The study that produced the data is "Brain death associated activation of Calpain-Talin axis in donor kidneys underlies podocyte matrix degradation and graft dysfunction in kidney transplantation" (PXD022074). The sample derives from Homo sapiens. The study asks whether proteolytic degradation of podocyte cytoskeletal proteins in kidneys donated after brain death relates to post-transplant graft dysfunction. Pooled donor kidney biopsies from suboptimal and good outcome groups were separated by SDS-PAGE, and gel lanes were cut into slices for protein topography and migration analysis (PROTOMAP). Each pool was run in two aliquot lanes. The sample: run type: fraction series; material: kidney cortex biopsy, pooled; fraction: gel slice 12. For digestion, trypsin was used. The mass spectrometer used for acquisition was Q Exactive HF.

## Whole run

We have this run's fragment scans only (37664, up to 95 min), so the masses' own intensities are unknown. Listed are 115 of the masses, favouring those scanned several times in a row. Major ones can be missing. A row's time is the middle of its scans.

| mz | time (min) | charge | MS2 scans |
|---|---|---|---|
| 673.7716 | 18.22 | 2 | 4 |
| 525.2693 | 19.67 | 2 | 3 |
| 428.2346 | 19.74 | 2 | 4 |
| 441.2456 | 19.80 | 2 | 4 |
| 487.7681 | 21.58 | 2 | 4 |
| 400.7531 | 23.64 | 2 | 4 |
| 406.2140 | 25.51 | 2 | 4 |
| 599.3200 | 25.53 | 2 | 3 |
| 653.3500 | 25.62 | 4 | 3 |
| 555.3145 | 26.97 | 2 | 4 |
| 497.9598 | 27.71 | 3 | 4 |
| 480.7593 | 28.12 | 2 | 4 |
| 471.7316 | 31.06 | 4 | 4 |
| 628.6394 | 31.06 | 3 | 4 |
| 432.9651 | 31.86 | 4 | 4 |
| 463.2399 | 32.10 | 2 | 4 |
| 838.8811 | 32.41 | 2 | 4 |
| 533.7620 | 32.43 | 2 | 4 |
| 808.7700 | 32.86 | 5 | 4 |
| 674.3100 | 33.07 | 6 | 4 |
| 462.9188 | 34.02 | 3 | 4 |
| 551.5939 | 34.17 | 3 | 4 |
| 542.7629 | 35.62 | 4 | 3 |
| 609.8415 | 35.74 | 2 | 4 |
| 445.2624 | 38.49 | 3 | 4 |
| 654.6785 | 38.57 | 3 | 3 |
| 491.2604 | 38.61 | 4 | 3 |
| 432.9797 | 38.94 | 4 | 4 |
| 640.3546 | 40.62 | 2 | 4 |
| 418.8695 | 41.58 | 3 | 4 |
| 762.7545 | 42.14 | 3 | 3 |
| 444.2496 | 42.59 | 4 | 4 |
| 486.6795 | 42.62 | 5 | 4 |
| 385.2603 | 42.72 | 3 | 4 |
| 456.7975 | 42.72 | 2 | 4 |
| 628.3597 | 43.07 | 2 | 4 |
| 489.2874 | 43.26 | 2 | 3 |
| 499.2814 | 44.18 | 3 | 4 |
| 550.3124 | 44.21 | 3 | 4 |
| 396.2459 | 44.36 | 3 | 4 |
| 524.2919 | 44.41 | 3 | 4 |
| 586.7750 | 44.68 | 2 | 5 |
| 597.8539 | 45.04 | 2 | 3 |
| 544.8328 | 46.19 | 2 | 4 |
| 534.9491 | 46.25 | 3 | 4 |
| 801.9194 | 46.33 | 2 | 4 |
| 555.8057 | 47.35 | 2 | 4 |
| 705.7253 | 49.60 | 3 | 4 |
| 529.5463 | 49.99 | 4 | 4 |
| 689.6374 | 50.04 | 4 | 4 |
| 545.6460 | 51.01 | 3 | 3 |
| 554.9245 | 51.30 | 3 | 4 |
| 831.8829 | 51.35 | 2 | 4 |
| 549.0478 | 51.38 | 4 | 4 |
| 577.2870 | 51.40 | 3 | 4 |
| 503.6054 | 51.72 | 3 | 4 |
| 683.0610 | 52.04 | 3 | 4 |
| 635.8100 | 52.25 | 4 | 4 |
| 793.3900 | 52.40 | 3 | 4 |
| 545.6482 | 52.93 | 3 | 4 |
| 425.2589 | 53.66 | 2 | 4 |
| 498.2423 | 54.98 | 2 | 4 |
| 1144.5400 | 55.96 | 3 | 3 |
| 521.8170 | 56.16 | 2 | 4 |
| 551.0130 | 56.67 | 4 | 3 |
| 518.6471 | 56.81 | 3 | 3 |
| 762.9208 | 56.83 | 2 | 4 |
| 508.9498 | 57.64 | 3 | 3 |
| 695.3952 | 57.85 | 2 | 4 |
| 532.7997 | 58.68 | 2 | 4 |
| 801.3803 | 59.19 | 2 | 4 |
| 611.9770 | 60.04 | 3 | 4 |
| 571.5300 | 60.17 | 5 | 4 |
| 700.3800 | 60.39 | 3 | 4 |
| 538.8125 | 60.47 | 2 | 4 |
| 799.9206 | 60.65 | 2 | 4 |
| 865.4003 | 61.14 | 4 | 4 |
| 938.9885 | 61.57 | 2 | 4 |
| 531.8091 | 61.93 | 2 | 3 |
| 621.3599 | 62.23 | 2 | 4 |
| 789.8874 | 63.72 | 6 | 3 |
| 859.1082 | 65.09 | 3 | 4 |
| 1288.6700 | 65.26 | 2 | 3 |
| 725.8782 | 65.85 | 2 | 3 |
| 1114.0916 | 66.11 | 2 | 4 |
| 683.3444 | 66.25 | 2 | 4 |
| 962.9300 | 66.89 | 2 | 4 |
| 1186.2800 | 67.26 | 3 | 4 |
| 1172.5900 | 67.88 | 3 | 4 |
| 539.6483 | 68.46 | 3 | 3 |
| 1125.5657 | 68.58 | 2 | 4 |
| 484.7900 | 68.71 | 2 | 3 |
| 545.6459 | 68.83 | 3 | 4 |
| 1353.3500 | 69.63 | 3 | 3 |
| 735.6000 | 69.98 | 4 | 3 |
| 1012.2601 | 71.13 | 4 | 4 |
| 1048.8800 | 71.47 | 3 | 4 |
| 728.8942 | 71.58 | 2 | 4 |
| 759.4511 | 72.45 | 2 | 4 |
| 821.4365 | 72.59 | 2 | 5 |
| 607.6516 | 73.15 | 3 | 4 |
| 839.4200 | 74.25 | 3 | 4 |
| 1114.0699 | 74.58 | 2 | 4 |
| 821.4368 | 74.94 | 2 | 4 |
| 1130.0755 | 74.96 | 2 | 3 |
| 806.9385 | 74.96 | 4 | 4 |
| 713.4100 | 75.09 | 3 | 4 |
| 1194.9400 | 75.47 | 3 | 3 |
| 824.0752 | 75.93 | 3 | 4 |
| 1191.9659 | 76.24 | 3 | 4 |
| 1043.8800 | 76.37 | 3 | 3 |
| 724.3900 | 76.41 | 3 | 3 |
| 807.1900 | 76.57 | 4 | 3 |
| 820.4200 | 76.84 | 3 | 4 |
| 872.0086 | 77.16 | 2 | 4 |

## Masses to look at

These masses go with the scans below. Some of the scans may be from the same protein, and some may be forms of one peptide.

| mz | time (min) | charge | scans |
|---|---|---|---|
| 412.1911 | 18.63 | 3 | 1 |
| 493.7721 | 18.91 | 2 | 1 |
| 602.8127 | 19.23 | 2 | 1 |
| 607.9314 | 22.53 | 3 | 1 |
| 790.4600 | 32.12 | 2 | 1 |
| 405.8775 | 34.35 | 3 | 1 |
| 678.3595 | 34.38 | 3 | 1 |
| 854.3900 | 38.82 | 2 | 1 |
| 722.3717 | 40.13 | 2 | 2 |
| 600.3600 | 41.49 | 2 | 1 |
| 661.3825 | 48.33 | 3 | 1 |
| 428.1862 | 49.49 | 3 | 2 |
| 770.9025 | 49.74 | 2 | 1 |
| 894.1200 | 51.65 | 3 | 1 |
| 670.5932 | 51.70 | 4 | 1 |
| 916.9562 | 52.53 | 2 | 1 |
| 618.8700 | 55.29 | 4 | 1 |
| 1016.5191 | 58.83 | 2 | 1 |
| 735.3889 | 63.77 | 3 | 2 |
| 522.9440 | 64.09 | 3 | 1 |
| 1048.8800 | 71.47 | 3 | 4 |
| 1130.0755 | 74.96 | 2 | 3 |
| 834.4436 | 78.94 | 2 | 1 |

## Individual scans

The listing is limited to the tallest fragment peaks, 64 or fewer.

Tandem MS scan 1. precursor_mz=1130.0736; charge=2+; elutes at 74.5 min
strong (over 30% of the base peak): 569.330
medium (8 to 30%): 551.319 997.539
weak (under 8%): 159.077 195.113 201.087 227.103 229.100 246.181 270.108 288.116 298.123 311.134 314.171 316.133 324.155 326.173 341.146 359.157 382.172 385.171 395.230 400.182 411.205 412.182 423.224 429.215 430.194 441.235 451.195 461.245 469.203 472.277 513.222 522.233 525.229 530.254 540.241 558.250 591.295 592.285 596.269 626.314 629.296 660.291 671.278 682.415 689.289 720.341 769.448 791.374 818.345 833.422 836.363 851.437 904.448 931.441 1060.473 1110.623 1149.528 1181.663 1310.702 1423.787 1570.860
Fragment matches: y2 (246.18), y4 (472.28), y5 (569.33), y6 (682.42), y7 (769.45), y9 (997.54), y10 (1110.62), y11 (1181.66), y12 (1310.70), y13 (1423.79), y14 (1570.86), b2 (159.08), b3 (288.12), b4 (359.16), b5 (430.19), b7 (558.25), b8 (689.29), b9 (836.36), b12 (1149.53), y5-H2O (551.32), b3-H2O (270.11), b4-H2O (341.15), b5-H2O (412.18), b6-H2O (469.20), b7-H2O (540.24), b8-H2O (671.28), b9-H2O (818.35), b10-H2O (931.44), b11-H2O (1060.47), a7 (530.25), PP internal (195.11), EA internal (201.09), PE internal (227.10), PM internal (229.10), PMS-H2O internal (298.12), LEA internal (314.17), PMS internal (316.13), PPE internal (324.16), PEV internal (326.17), SIPP internal (395.23), PPEV internal (423.22), IPMS internal (429.22)
Sequence: GTEAAGAMFLEAIPMSIPPEVK
Conf.: confident, 99%
Protein: Alpha-1-antitrypsin (SERPINA1, P01009)

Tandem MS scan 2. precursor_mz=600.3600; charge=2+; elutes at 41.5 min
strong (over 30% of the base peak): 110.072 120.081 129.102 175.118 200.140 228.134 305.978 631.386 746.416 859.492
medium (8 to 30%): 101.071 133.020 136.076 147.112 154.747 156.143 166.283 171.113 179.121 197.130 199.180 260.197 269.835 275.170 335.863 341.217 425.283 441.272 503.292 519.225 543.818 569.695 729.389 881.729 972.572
Fragment matches: y1 (175.12), y4 (503.29), y5 (631.39), y6 (746.42), y7 (859.49), y8 (972.57), y9++ (543.82), b2 (228.13), b3 (341.22), y6-NH3 (729.39), a2 (200.14), imm Q (101.07)
Sequence: INLIDKISQR
Conf.: confident, 99%
Protein: Sorting nexin-7 (SNX7, Q9UNH6)

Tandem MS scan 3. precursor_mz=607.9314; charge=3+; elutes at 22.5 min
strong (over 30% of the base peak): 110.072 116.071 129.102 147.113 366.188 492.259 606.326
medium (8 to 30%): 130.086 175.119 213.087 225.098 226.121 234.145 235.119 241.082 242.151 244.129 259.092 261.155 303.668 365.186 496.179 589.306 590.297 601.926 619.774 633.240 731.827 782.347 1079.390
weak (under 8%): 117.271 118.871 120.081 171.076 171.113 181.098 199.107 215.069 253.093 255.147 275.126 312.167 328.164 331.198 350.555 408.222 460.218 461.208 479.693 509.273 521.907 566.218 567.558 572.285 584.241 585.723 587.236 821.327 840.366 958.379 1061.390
Fragment matches: y1 (147.11), y2 (261.16), y3 (408.22), y4 (509.27), y5 (606.33), y5++ (303.67), y10++ (619.77), y12++ (731.83), y13++ (782.35), b2 (259.09), b5 (584.24), b9 (1079.39), y1-H2O (129.10), y1-NH3 (130.09), y2-NH3 (244.13), y5-NH3 (589.31), b2-H2O (241.08), b5-H2O (566.22), b9-H2O (1061.39), a1 (116.07), parent-H2O+++ (601.93), PT-CO internal (171.11), PT-H2O internal (181.10), PT internal (199.11), SH internal (225.10), HP internal (235.12), HD internal (253.09), HH internal (275.13), PTFN internal (460.22), HDQD internal (496.18), imm H (110.07), imm F (120.08)
Sequence: (+42.01)-TDTSHHDQDHPTFNK
Conf.: probable, 90%
Protein: Alpha-1-antitrypsin (SERPINA1, P01009)

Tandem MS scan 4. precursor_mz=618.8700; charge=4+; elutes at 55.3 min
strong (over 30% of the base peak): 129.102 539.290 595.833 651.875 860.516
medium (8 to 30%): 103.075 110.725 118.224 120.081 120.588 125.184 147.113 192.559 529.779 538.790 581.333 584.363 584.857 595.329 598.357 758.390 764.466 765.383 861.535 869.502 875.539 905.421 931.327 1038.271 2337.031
Fragment matches: y1 (147.11), y7 (860.52), y10++ (584.36), b7 (765.38), b10++ (538.79), b11++ (595.33), b12++ (651.88), y1-H2O (129.10), b5-H2O (539.29), b10-H2O++ (529.78), imm F (120.08), b11++ iso1 (595.83)
Sequence: GKLEEAHPTLIIPPLPEKFIVK picked at isotope +3
Conf.: probable, 90%
Protein: Sorting nexin-7 (SNX7, Q9UNH6)

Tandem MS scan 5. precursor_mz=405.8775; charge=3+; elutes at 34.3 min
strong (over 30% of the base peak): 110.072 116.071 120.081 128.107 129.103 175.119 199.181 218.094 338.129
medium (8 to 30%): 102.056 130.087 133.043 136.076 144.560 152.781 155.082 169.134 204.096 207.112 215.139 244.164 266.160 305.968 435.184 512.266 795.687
Fragment matches: nothing assigned
Sequence: no reliable match

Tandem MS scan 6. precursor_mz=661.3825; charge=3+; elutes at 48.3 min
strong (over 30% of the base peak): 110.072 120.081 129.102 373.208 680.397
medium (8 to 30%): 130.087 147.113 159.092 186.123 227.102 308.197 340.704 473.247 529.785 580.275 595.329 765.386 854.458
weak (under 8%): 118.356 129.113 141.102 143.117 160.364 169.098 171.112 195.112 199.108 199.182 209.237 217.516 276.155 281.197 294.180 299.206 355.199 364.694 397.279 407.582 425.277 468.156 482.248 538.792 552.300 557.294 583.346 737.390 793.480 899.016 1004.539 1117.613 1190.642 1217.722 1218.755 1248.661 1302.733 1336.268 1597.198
Fragment matches: y1 (147.11), y2 (276.16), y3 (373.21), y5 (583.35), y6 (680.40), y6++ (340.70), y7 (793.48), y16++ (899.02), b2 (186.12), b3 (299.21), b5 (557.29), b7 (765.39), b9++ (482.25), b10++ (538.79), b11++ (595.33), b12 (1302.73), y1-H2O (129.10), y1-NH3 (130.09), y3-H2O (355.20), b2-NH3 (169.10), b3-H2O (281.20), b3-H2O++ (141.10), b9-H2O++ (473.25), b10-H2O++ (529.79), a7 (737.39), PT-CO internal (171.11), PP internal (195.11), PT internal (199.11), PE internal (227.10), IPP internal (308.20), PTLI internal (425.28), imm H (110.07)
Sequence: GKLEEAHPTLIIPPLPEK
Conf.: confident, 99%
Protein: Sorting nexin-7 (SNX7, Q9UNH6)

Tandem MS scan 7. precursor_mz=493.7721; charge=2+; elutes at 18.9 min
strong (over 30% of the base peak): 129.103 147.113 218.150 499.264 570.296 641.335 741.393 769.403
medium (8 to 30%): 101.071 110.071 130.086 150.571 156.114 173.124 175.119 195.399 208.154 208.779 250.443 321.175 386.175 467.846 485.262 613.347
Fragment matches: y1 (147.11), y2 (218.15), b5 (499.26), b6 (570.30), b7 (641.34), b7++ (321.18), b8 (769.40), y1-H2O (129.10), y1-NH3 (130.09), parent-NH3++ (485.26), imm Q (101.07)
Sequence: VRGADAAQAK
Conf.: confident, 99%
Protein: Polypeptide N-acetylgalactosaminyltransferase 2 (GALNT2, Q10471)

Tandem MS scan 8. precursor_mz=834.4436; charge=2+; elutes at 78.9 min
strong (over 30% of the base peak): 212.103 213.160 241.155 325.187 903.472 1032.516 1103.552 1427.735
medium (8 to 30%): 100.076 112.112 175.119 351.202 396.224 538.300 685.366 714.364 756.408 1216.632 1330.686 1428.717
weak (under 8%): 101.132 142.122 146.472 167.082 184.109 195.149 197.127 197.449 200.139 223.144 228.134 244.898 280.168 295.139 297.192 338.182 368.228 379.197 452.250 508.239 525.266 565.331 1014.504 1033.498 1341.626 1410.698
Fragment matches: y1 (175.12), y2 (338.18), y4 (538.30), y5 (685.37), y6 (756.41), y7 (903.47), y8 (1032.52), y9 (1103.55), y10 (1216.63), y12 (1427.74), y12++ (714.36), b2 (241.16), b4 (452.25), b5 (565.33), y8-H2O (1014.50), y12-NH3 (1410.70), b2-H2O (223.14), a1 (112.11), a2 (213.16), PN-CO internal (184.11), NL-CO internal (200.14), PN internal (212.10), NL internal (228.13), PNL internal (325.19), PNLA internal (396.22), PNLAE internal (525.27)
Sequence: (+26.02)-ITPNLAEFAFSLYR
Conf.: likely, 80%
Lower-ranked matches: anything else [unlikely, 20%]
Protein: Alpha-1-antitrypsin (SERPINA1, P01009), if the peptide is right

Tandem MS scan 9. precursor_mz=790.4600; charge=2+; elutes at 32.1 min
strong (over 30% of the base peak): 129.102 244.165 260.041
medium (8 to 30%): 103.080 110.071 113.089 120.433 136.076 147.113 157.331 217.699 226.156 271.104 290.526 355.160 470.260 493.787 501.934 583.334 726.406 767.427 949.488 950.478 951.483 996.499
Fragment matches: y1 (147.11), y2 (244.17), y4 (470.26), y7 (767.43), y9 (996.50), y13++ (726.41), y1-H2O (129.10), y2-H2O (226.16)
Sequence: KITIKNDPSLPEPK
Conf.: confident, 99%
Protein: Asparagine--tRNA ligase, cytoplasmic (NARS1, O43776)

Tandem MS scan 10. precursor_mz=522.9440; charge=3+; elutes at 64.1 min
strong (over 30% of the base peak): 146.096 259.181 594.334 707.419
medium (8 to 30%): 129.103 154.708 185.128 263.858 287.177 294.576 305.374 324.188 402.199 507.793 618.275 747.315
Fragment matches: y5 (594.33), y6 (707.42), b2 (287.18), b3 (402.20), b5 (618.28), b6 (747.32), a2 (259.18), LA internal (185.13)
Sequence: (+26.02)-IFDSEEILAGYKR
Conf.: probable, 90%
Protein: Asparagine--tRNA ligase, cytoplasmic (NARS1, O43776)

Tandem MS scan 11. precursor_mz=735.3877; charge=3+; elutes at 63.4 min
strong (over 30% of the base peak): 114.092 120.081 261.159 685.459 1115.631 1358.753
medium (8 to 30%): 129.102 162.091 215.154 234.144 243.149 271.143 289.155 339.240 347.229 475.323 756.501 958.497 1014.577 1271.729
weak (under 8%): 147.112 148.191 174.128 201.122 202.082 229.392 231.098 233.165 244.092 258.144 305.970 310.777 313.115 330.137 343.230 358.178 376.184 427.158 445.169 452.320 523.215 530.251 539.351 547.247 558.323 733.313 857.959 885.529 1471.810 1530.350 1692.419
Fragment matches: y1 (147.11), y2 (234.14), y3 (347.23), y4 (475.32), y6 (685.46), y6++ (343.23), y7 (756.50), y8 (885.53), y9 (1014.58), y10 (1115.63), y10++ (558.32), y12 (1271.73), y13 (1358.75), y14 (1471.81), y17++ (857.96), y19++ (958.50), b2 (289.16), b3 (376.18), b5 (547.25), b7 (733.31), y1-H2O (129.10), b2-H2O (271.14), b3-H2O (358.18), a1 (114.09), a2 (261.16), LS internal (201.12), SN internal (202.08), TE internal (231.10), GAD internal (244.09), LSG internal (258.14), PLK internal (339.24), PLKL internal (452.32), PLKLS internal (539.35), imm F (120.08)
Sequence: (+42.01)-VFSNGADLSGVTEEAPLKLSK
Conf.: likely, 80%
Lower-ranked matches: anything else [unlikely, 20%]
Protein: Alpha-1-antitrypsin (SERPINA1, P01009), if the peptide is right

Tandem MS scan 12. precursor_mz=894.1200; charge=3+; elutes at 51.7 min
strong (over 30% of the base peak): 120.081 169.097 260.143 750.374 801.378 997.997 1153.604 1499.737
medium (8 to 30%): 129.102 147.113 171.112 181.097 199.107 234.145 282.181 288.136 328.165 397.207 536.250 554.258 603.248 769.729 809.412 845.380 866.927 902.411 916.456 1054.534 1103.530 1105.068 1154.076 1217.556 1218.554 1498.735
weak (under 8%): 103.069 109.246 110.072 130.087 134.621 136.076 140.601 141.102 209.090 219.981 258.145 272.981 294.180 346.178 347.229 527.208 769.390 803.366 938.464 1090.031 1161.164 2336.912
Fragment matches: y1 (147.11), y2 (234.15), y3 (347.23), y13++ (809.41), y14++ (866.93), y15++ (916.46), y16++ (998.00), y17++ (1054.53), y18++ (1105.07), y19++ (1153.60), y1-H2O (129.10), y1-NH3 (130.09), b2-H2O (209.09), b5-H2O (554.26), a2 (199.11), a3 (346.18), imm F (120.08), imm Y (136.08)
Sequence: EPFPTIYVDSQKENERWNVISK picked at isotope +1
Conf.: probable, 90%
Protein: Asparagine--tRNA ligase, cytoplasmic (NARS1, O43776)

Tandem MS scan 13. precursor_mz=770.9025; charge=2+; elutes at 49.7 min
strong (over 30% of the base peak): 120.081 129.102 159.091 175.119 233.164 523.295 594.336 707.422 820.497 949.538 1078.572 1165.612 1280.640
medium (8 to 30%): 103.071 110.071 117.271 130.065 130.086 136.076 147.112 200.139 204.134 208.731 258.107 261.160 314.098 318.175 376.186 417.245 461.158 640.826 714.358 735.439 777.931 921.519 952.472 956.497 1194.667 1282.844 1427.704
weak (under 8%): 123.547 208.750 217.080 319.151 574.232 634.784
Against scan 10, this peptide measures about 26.02 Da lighter. Shared peaks include that scan's y5 and y6. Shifted by that mass: that scan's b2 to 261.16, b3 to 376.19.
Fragment matches: y1 (175.12), y4 (523.30), y5 (594.34), y6 (707.42), y7 (820.50), y8 (949.54), y9 (1078.57), y10 (1165.61), y11 (1280.64), y11++ (640.83), y12 (1427.70), y12++ (714.36), b2 (261.16), b3 (376.19), a2 (233.16), SE internal (217.08), imm F (120.08), imm Y (136.08)
Sequence: IFDSEEILAGYKR
Conf.: confident, 99%
Protein: Asparagine--tRNA ligase, cytoplasmic (NARS1, O43776)

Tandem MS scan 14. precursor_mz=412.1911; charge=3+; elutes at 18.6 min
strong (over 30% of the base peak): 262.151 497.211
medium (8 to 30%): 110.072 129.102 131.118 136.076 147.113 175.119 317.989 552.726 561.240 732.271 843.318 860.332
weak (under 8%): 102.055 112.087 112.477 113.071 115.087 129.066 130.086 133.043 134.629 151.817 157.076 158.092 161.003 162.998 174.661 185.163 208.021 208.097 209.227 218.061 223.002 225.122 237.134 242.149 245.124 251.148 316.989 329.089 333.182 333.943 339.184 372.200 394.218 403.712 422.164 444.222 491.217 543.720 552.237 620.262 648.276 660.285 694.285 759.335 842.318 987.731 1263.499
Fragment matches: y1 (175.12), y2 (262.15), y4 (491.22), y5 (620.26), y8++ (497.21), y9++ (561.24), b2 (242.15), y1-NH3 (158.09), y2-NH3 (245.12), y6-NH3 (759.34), y9-H2O++ (552.24), y9-NH3++ (552.73), b2-NH3 (225.12), GC(+57.02) internal (218.06), imm E (102.06), imm R-NH3 (112.09), imm C(cam) (133.04)
Sequence: LQGC(+57.02)RENDSR
Conf.: confident, 99%
Protein: Polypeptide N-acetylgalactosaminyltransferase 2 (GALNT2, Q10471)

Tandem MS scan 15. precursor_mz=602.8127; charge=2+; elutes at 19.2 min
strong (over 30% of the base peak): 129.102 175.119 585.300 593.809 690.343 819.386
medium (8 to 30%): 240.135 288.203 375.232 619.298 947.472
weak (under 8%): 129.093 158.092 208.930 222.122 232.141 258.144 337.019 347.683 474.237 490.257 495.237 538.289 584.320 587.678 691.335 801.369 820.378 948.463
Fragment matches: y1 (175.12), y2 (288.20), y3 (375.23), y4 (490.26), y5 (619.30), y6 (690.34), y7 (819.39), y8 (947.47), y8++ (474.24), y9++ (538.29), b2 (258.14), y1-NH3 (158.09), y7-H2O (801.37), b2-H2O (240.14), parent-H2O++ (593.81)
Sequence: EKKEAEDSLR
Conf.: confident, 99%
Protein: Asparagine--tRNA ligase, cytoplasmic (NARS1, O43776)

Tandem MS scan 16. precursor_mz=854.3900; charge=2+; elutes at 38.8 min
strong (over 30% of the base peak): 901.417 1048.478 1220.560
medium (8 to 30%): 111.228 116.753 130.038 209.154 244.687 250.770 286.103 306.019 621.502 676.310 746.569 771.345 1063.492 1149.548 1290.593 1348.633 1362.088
Fragment matches: y6 (676.31), y8 (901.42), y9 (1048.48), y10 (1149.55), y11 (1220.56), y12 (1348.63)
Sequence: GSSGAQATFPQGPSMER
Conf.: probable, 90%
Protein: Kunitz-type protease inhibitor 1 (SPINT1, O43278)

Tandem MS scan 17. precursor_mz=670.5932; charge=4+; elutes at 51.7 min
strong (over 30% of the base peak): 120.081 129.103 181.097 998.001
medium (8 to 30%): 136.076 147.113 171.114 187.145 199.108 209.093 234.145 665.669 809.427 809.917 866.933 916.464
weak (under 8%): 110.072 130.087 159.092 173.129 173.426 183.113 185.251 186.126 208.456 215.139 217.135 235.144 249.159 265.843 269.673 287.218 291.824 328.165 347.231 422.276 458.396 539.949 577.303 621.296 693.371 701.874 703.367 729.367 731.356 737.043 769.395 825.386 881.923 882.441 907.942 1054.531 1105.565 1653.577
Fragment matches: y1 (147.11), y2 (234.15), y3 (347.23), y11++ (701.87), y13++ (809.43), y13+++ (539.95), y14++ (866.93), y15++ (916.46), y16++ (998.00), y16+++ (665.67), y17++ (1054.53), y18+++ (737.04), y19+++ (769.40), y19++++ (577.30), y1-H2O (129.10), y1-NH3 (130.09), y4-NH3++ (215.14), y11-NH3++ (693.37), y15-NH3++ (907.94), b2-H2O (209.09), a2 (199.11), imm F (120.08), imm Y (136.08), imm W (159.09)
Sequence: EPFPTIYVDSQKENERWNVISK
Conf.: confident, 99%
Protein: Asparagine--tRNA ligase, cytoplasmic (NARS1, O43776)

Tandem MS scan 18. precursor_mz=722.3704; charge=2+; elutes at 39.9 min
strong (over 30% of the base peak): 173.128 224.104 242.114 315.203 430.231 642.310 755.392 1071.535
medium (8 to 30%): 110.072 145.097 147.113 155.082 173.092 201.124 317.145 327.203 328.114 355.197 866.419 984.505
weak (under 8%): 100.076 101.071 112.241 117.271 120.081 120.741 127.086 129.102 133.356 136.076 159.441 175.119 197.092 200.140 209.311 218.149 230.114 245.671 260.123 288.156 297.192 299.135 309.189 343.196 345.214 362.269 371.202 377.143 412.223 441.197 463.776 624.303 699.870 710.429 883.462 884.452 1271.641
Fragment matches: y1 (147.11), y2 (218.15), y3 (315.20), y4 (430.23), y6 (642.31), y7 (755.39), y8 (883.46), y9 (984.51), y10 (1071.54), y12 (1271.64), b2 (173.09), b3 (260.12), y1-H2O (129.10), y2-H2O (200.14), y2-NH3 (201.12), y3-H2O (297.19), y4-H2O (412.22), y6-H2O (624.30), y8-NH3 (866.42), b2-H2O (155.08), b3-H2O (242.11), b4-H2O (355.20), a2 (145.10), TQ internal (230.11), SIS internal (288.16), STQ-H2O internal (299.14), STQ internal (317.15), PDD internal (328.11), TQL internal (343.20), LPDD internal (441.20), imm Q (101.07)
Sequence: ATSISTQLPDDPAK
Conf.: confident, 99%
Protein: Dynactin subunit 4 (DCTN4, Q9UJW0)

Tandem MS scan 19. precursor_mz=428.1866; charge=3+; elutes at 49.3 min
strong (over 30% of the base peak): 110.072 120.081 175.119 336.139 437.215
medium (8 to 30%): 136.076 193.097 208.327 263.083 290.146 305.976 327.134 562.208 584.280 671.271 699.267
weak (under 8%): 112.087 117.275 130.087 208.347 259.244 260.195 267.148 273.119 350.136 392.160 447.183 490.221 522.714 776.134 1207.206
Fragment matches: y1 (175.12), y2 (290.15), y3 (437.22), y4 (584.28), b3 (447.18), b4 (562.21), b5 (699.27), b5++ (350.14), y2-NH3 (273.12), a2 (263.08), a5 (671.27), imm H (110.07), imm R-NH3 (112.09), imm F (120.08)
Sequence: C(+39.99)FRDHFFDR
Conf.: likely, 70%
Lower-ranked matches: anything else [unlikely, 30%]
Protein: Asparagine--tRNA ligase, cytoplasmic (NARS1, O43776), if the peptide is right

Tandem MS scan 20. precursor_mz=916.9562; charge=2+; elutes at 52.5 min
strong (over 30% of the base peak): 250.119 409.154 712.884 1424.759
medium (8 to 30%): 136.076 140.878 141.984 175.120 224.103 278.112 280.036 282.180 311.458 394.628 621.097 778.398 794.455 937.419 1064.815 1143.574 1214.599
Fragment matches: y1 (175.12), y7 (794.46), y10 (1143.57), y11 (1214.60), y13 (1424.76), y13++ (712.88), y14++ (778.40), b2 (278.11), b3 (409.15), a2 (250.12), PLA internal (282.18), imm Y (136.08)
Sequence: NYMPLAFSDKYGLGTR
Conf.: probable, 90%
Protein: Dynactin subunit 4 (DCTN4, Q9UJW0)

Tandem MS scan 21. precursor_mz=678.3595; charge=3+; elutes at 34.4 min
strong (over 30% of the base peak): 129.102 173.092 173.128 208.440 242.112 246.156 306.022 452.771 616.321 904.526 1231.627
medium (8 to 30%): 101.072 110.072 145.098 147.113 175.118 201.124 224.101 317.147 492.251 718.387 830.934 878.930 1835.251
Compared with scan 18, the neutral mass is about 589.33 Da heavier. The peaks in common include that scan's b2 and y1. Shifted by that mass: that scan's y3 to 904.53 (y8 here), y6 to 1231.63 (y11 here).
Fragment matches: y1 (147.11), y8 (904.53), y8++ (452.77), y11 (1231.63), y11++ (616.32), y15++ (830.93), b2 (173.09), y1-H2O (129.10), b3-H2O (242.11), a2 (145.10), STQ internal (317.15), imm Q (101.07)
Sequence: ATSISTQLPDDPAKTTMKK
Conf.: probable, 90%
Protein: Dynactin subunit 4 (DCTN4, Q9UJW0)

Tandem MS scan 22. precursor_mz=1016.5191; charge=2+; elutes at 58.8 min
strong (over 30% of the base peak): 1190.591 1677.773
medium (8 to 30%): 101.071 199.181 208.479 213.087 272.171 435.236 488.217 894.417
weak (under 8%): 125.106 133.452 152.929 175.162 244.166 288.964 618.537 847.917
Fragment matches: y2 (272.17), y3 (435.24), y10 (1190.59), y14 (1677.77), y15-H2O++ (894.42), a2 (199.18), PD internal (213.09), QPDF internal (488.22), imm Q (101.07)
Sequence: LLQPDFQPVC(+57.02)ASQLYPR
Conf.: probable, 90%
Protein: Dynactin subunit 4 (DCTN4, Q9UJW0)

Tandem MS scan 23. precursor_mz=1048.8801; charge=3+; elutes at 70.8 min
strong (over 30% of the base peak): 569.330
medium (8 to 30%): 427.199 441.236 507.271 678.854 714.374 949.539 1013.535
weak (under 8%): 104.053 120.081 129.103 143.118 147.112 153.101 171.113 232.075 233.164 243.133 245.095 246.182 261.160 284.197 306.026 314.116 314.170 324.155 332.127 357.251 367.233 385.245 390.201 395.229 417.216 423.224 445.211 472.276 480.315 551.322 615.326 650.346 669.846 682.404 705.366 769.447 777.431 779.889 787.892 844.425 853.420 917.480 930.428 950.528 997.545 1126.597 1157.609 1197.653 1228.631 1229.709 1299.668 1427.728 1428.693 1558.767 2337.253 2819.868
Relative to scan 1, the neutral mass is about 885.49 Da heavier. Shared peaks include scan 1's y2, y4, y5, y6 and y7.
Fragment matches: y1 (147.11), y2 (246.18), y4 (472.28), y5 (569.33), y6 (682.40), y7 (769.45), y9 (1013.54), y9++ (507.27), y11 (1197.65), b2 (171.11), b3 (284.20), b4 (385.25), b11 (1157.61), b12 (1228.63), b13 (1299.67), b13++ (650.35), b14++ (678.85), b15 (1427.73), b15++ (714.37), b16 (1558.77), b16++ (779.89), b17++ (853.42), y1-H2O (129.10), y5-H2O (551.32), y9-CH4SO (949.54), b2-H2O (153.10), b4-H2O (367.23), b5-H2O (480.32), b14-H2O++ (669.85), b15-H2O++ (705.37), b17-H2O++ (844.43), a2 (143.12), a4 (357.25), FL-CO internal (233.16), LE internal (243.13), PM(+15.99) internal (245.10), FL internal (261.16), PM(+15.99)S-H2O internal (314.12), LEA internal (314.17), PPE internal (324.16), PM(+15.99)S internal (332.13), FLE internal (390.20), SIPP internal (395.23), PPEV internal (423.22), IPM(+15.99)S internal (445.21), imm M (104.05), imm F (120.08)
Sequence: AVLTIDEKGTEAAGAMFLEAIPM(+15.99)SIPPEVK
Conf.: confident, 99%
Protein: Alpha-1-antitrypsin (SERPINA1, P01009)

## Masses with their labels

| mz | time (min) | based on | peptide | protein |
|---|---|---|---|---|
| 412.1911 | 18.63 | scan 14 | LQGC(+57.02)RENDSR | GALNT2 |
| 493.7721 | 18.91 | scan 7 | VRGADAAQAK | GALNT2 |
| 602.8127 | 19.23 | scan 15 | EKKEAEDSLR | NARS1 |
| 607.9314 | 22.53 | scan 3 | (+42.01)-TDTSHHDQDHPTFNK | SERPINA1 |
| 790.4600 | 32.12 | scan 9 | KITIKNDPSLPEPK | NARS1 |
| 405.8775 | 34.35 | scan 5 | no label | - |
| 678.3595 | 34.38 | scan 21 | ATSISTQLPDDPAKTTMKK | DCTN4 |
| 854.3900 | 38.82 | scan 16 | GSSGAQATFPQGPSMER | SPINT1 |
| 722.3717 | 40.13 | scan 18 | ATSISTQLPDDPAK | DCTN4 |
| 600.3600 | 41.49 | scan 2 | INLIDKISQR | SNX7 |
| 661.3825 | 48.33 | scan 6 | GKLEEAHPTLIIPPLPEK | SNX7 |
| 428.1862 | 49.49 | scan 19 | C(+39.99)FRDHFFDR (uncertain) | NARS1, if the peptide is right |
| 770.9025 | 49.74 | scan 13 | IFDSEEILAGYKR | NARS1 |
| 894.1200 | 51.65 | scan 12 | EPFPTIYVDSQKENERWNVISK picked at isotope +1 | NARS1 |
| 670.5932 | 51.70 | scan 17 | EPFPTIYVDSQKENERWNVISK | NARS1 |
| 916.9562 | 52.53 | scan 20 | NYMPLAFSDKYGLGTR | DCTN4 |
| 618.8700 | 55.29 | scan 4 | GKLEEAHPTLIIPPLPEKFIVK picked at isotope +3 | SNX7 |
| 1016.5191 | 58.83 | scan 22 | LLQPDFQPVC(+57.02)ASQLYPR | DCTN4 |
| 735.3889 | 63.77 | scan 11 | (+42.01)-VFSNGADLSGVTEEAPLKLSK (uncertain) | SERPINA1, if the peptide is right |
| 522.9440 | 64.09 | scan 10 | (+26.02)-IFDSEEILAGYKR | NARS1 |
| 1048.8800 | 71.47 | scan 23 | AVLTIDEKGTEAAGAMFLEAIPM(+15.99)SIPPEVK | SERPINA1 |
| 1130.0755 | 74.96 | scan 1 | GTEAAGAMFLEAIPMSIPPEVK | SERPINA1 |
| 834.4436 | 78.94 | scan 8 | (+26.02)-ITPNLAEFAFSLYR (uncertain) | SERPINA1, if the peptide is right |

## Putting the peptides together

- Scans 1, 3 and 23: 3 peptides of Alpha-1-antitrypsin (SERPINA1, P01009). These scans cover residues 35-49 and 360-389 of its 418 residues. Scans 8 and 11 may belong here too.
- Scans 2, 4 and 6: 3 peptides of Sorting nexin-7 (SNX7, Q9UNH6). These scans cover residues 82-103 and 200-209 of its 387 residues.
- Scans 7 and 14: 2 peptides of Polypeptide N-acetylgalactosaminyltransferase 2 (GALNT2, Q10471). These scans cover residues 209-218 and 510-519 of its 571 residues.
- Scans 9, 10, 12, 13, 15 and 17: 4 peptides of Asparagine--tRNA ligase, cytoplasmic (NARS1, O43776). These scans cover residues 39-60, 81-90, 100-113 and 479-491 of its 548 residues. Scan 19 may belong here too.
- Scans 18, 20, 21 and 22: 4 peptides of Dynactin subunit 4 (DCTN4, Q9UJW0). These scans cover residues 87-105, 172-187 and 249-265 of its 460 residues.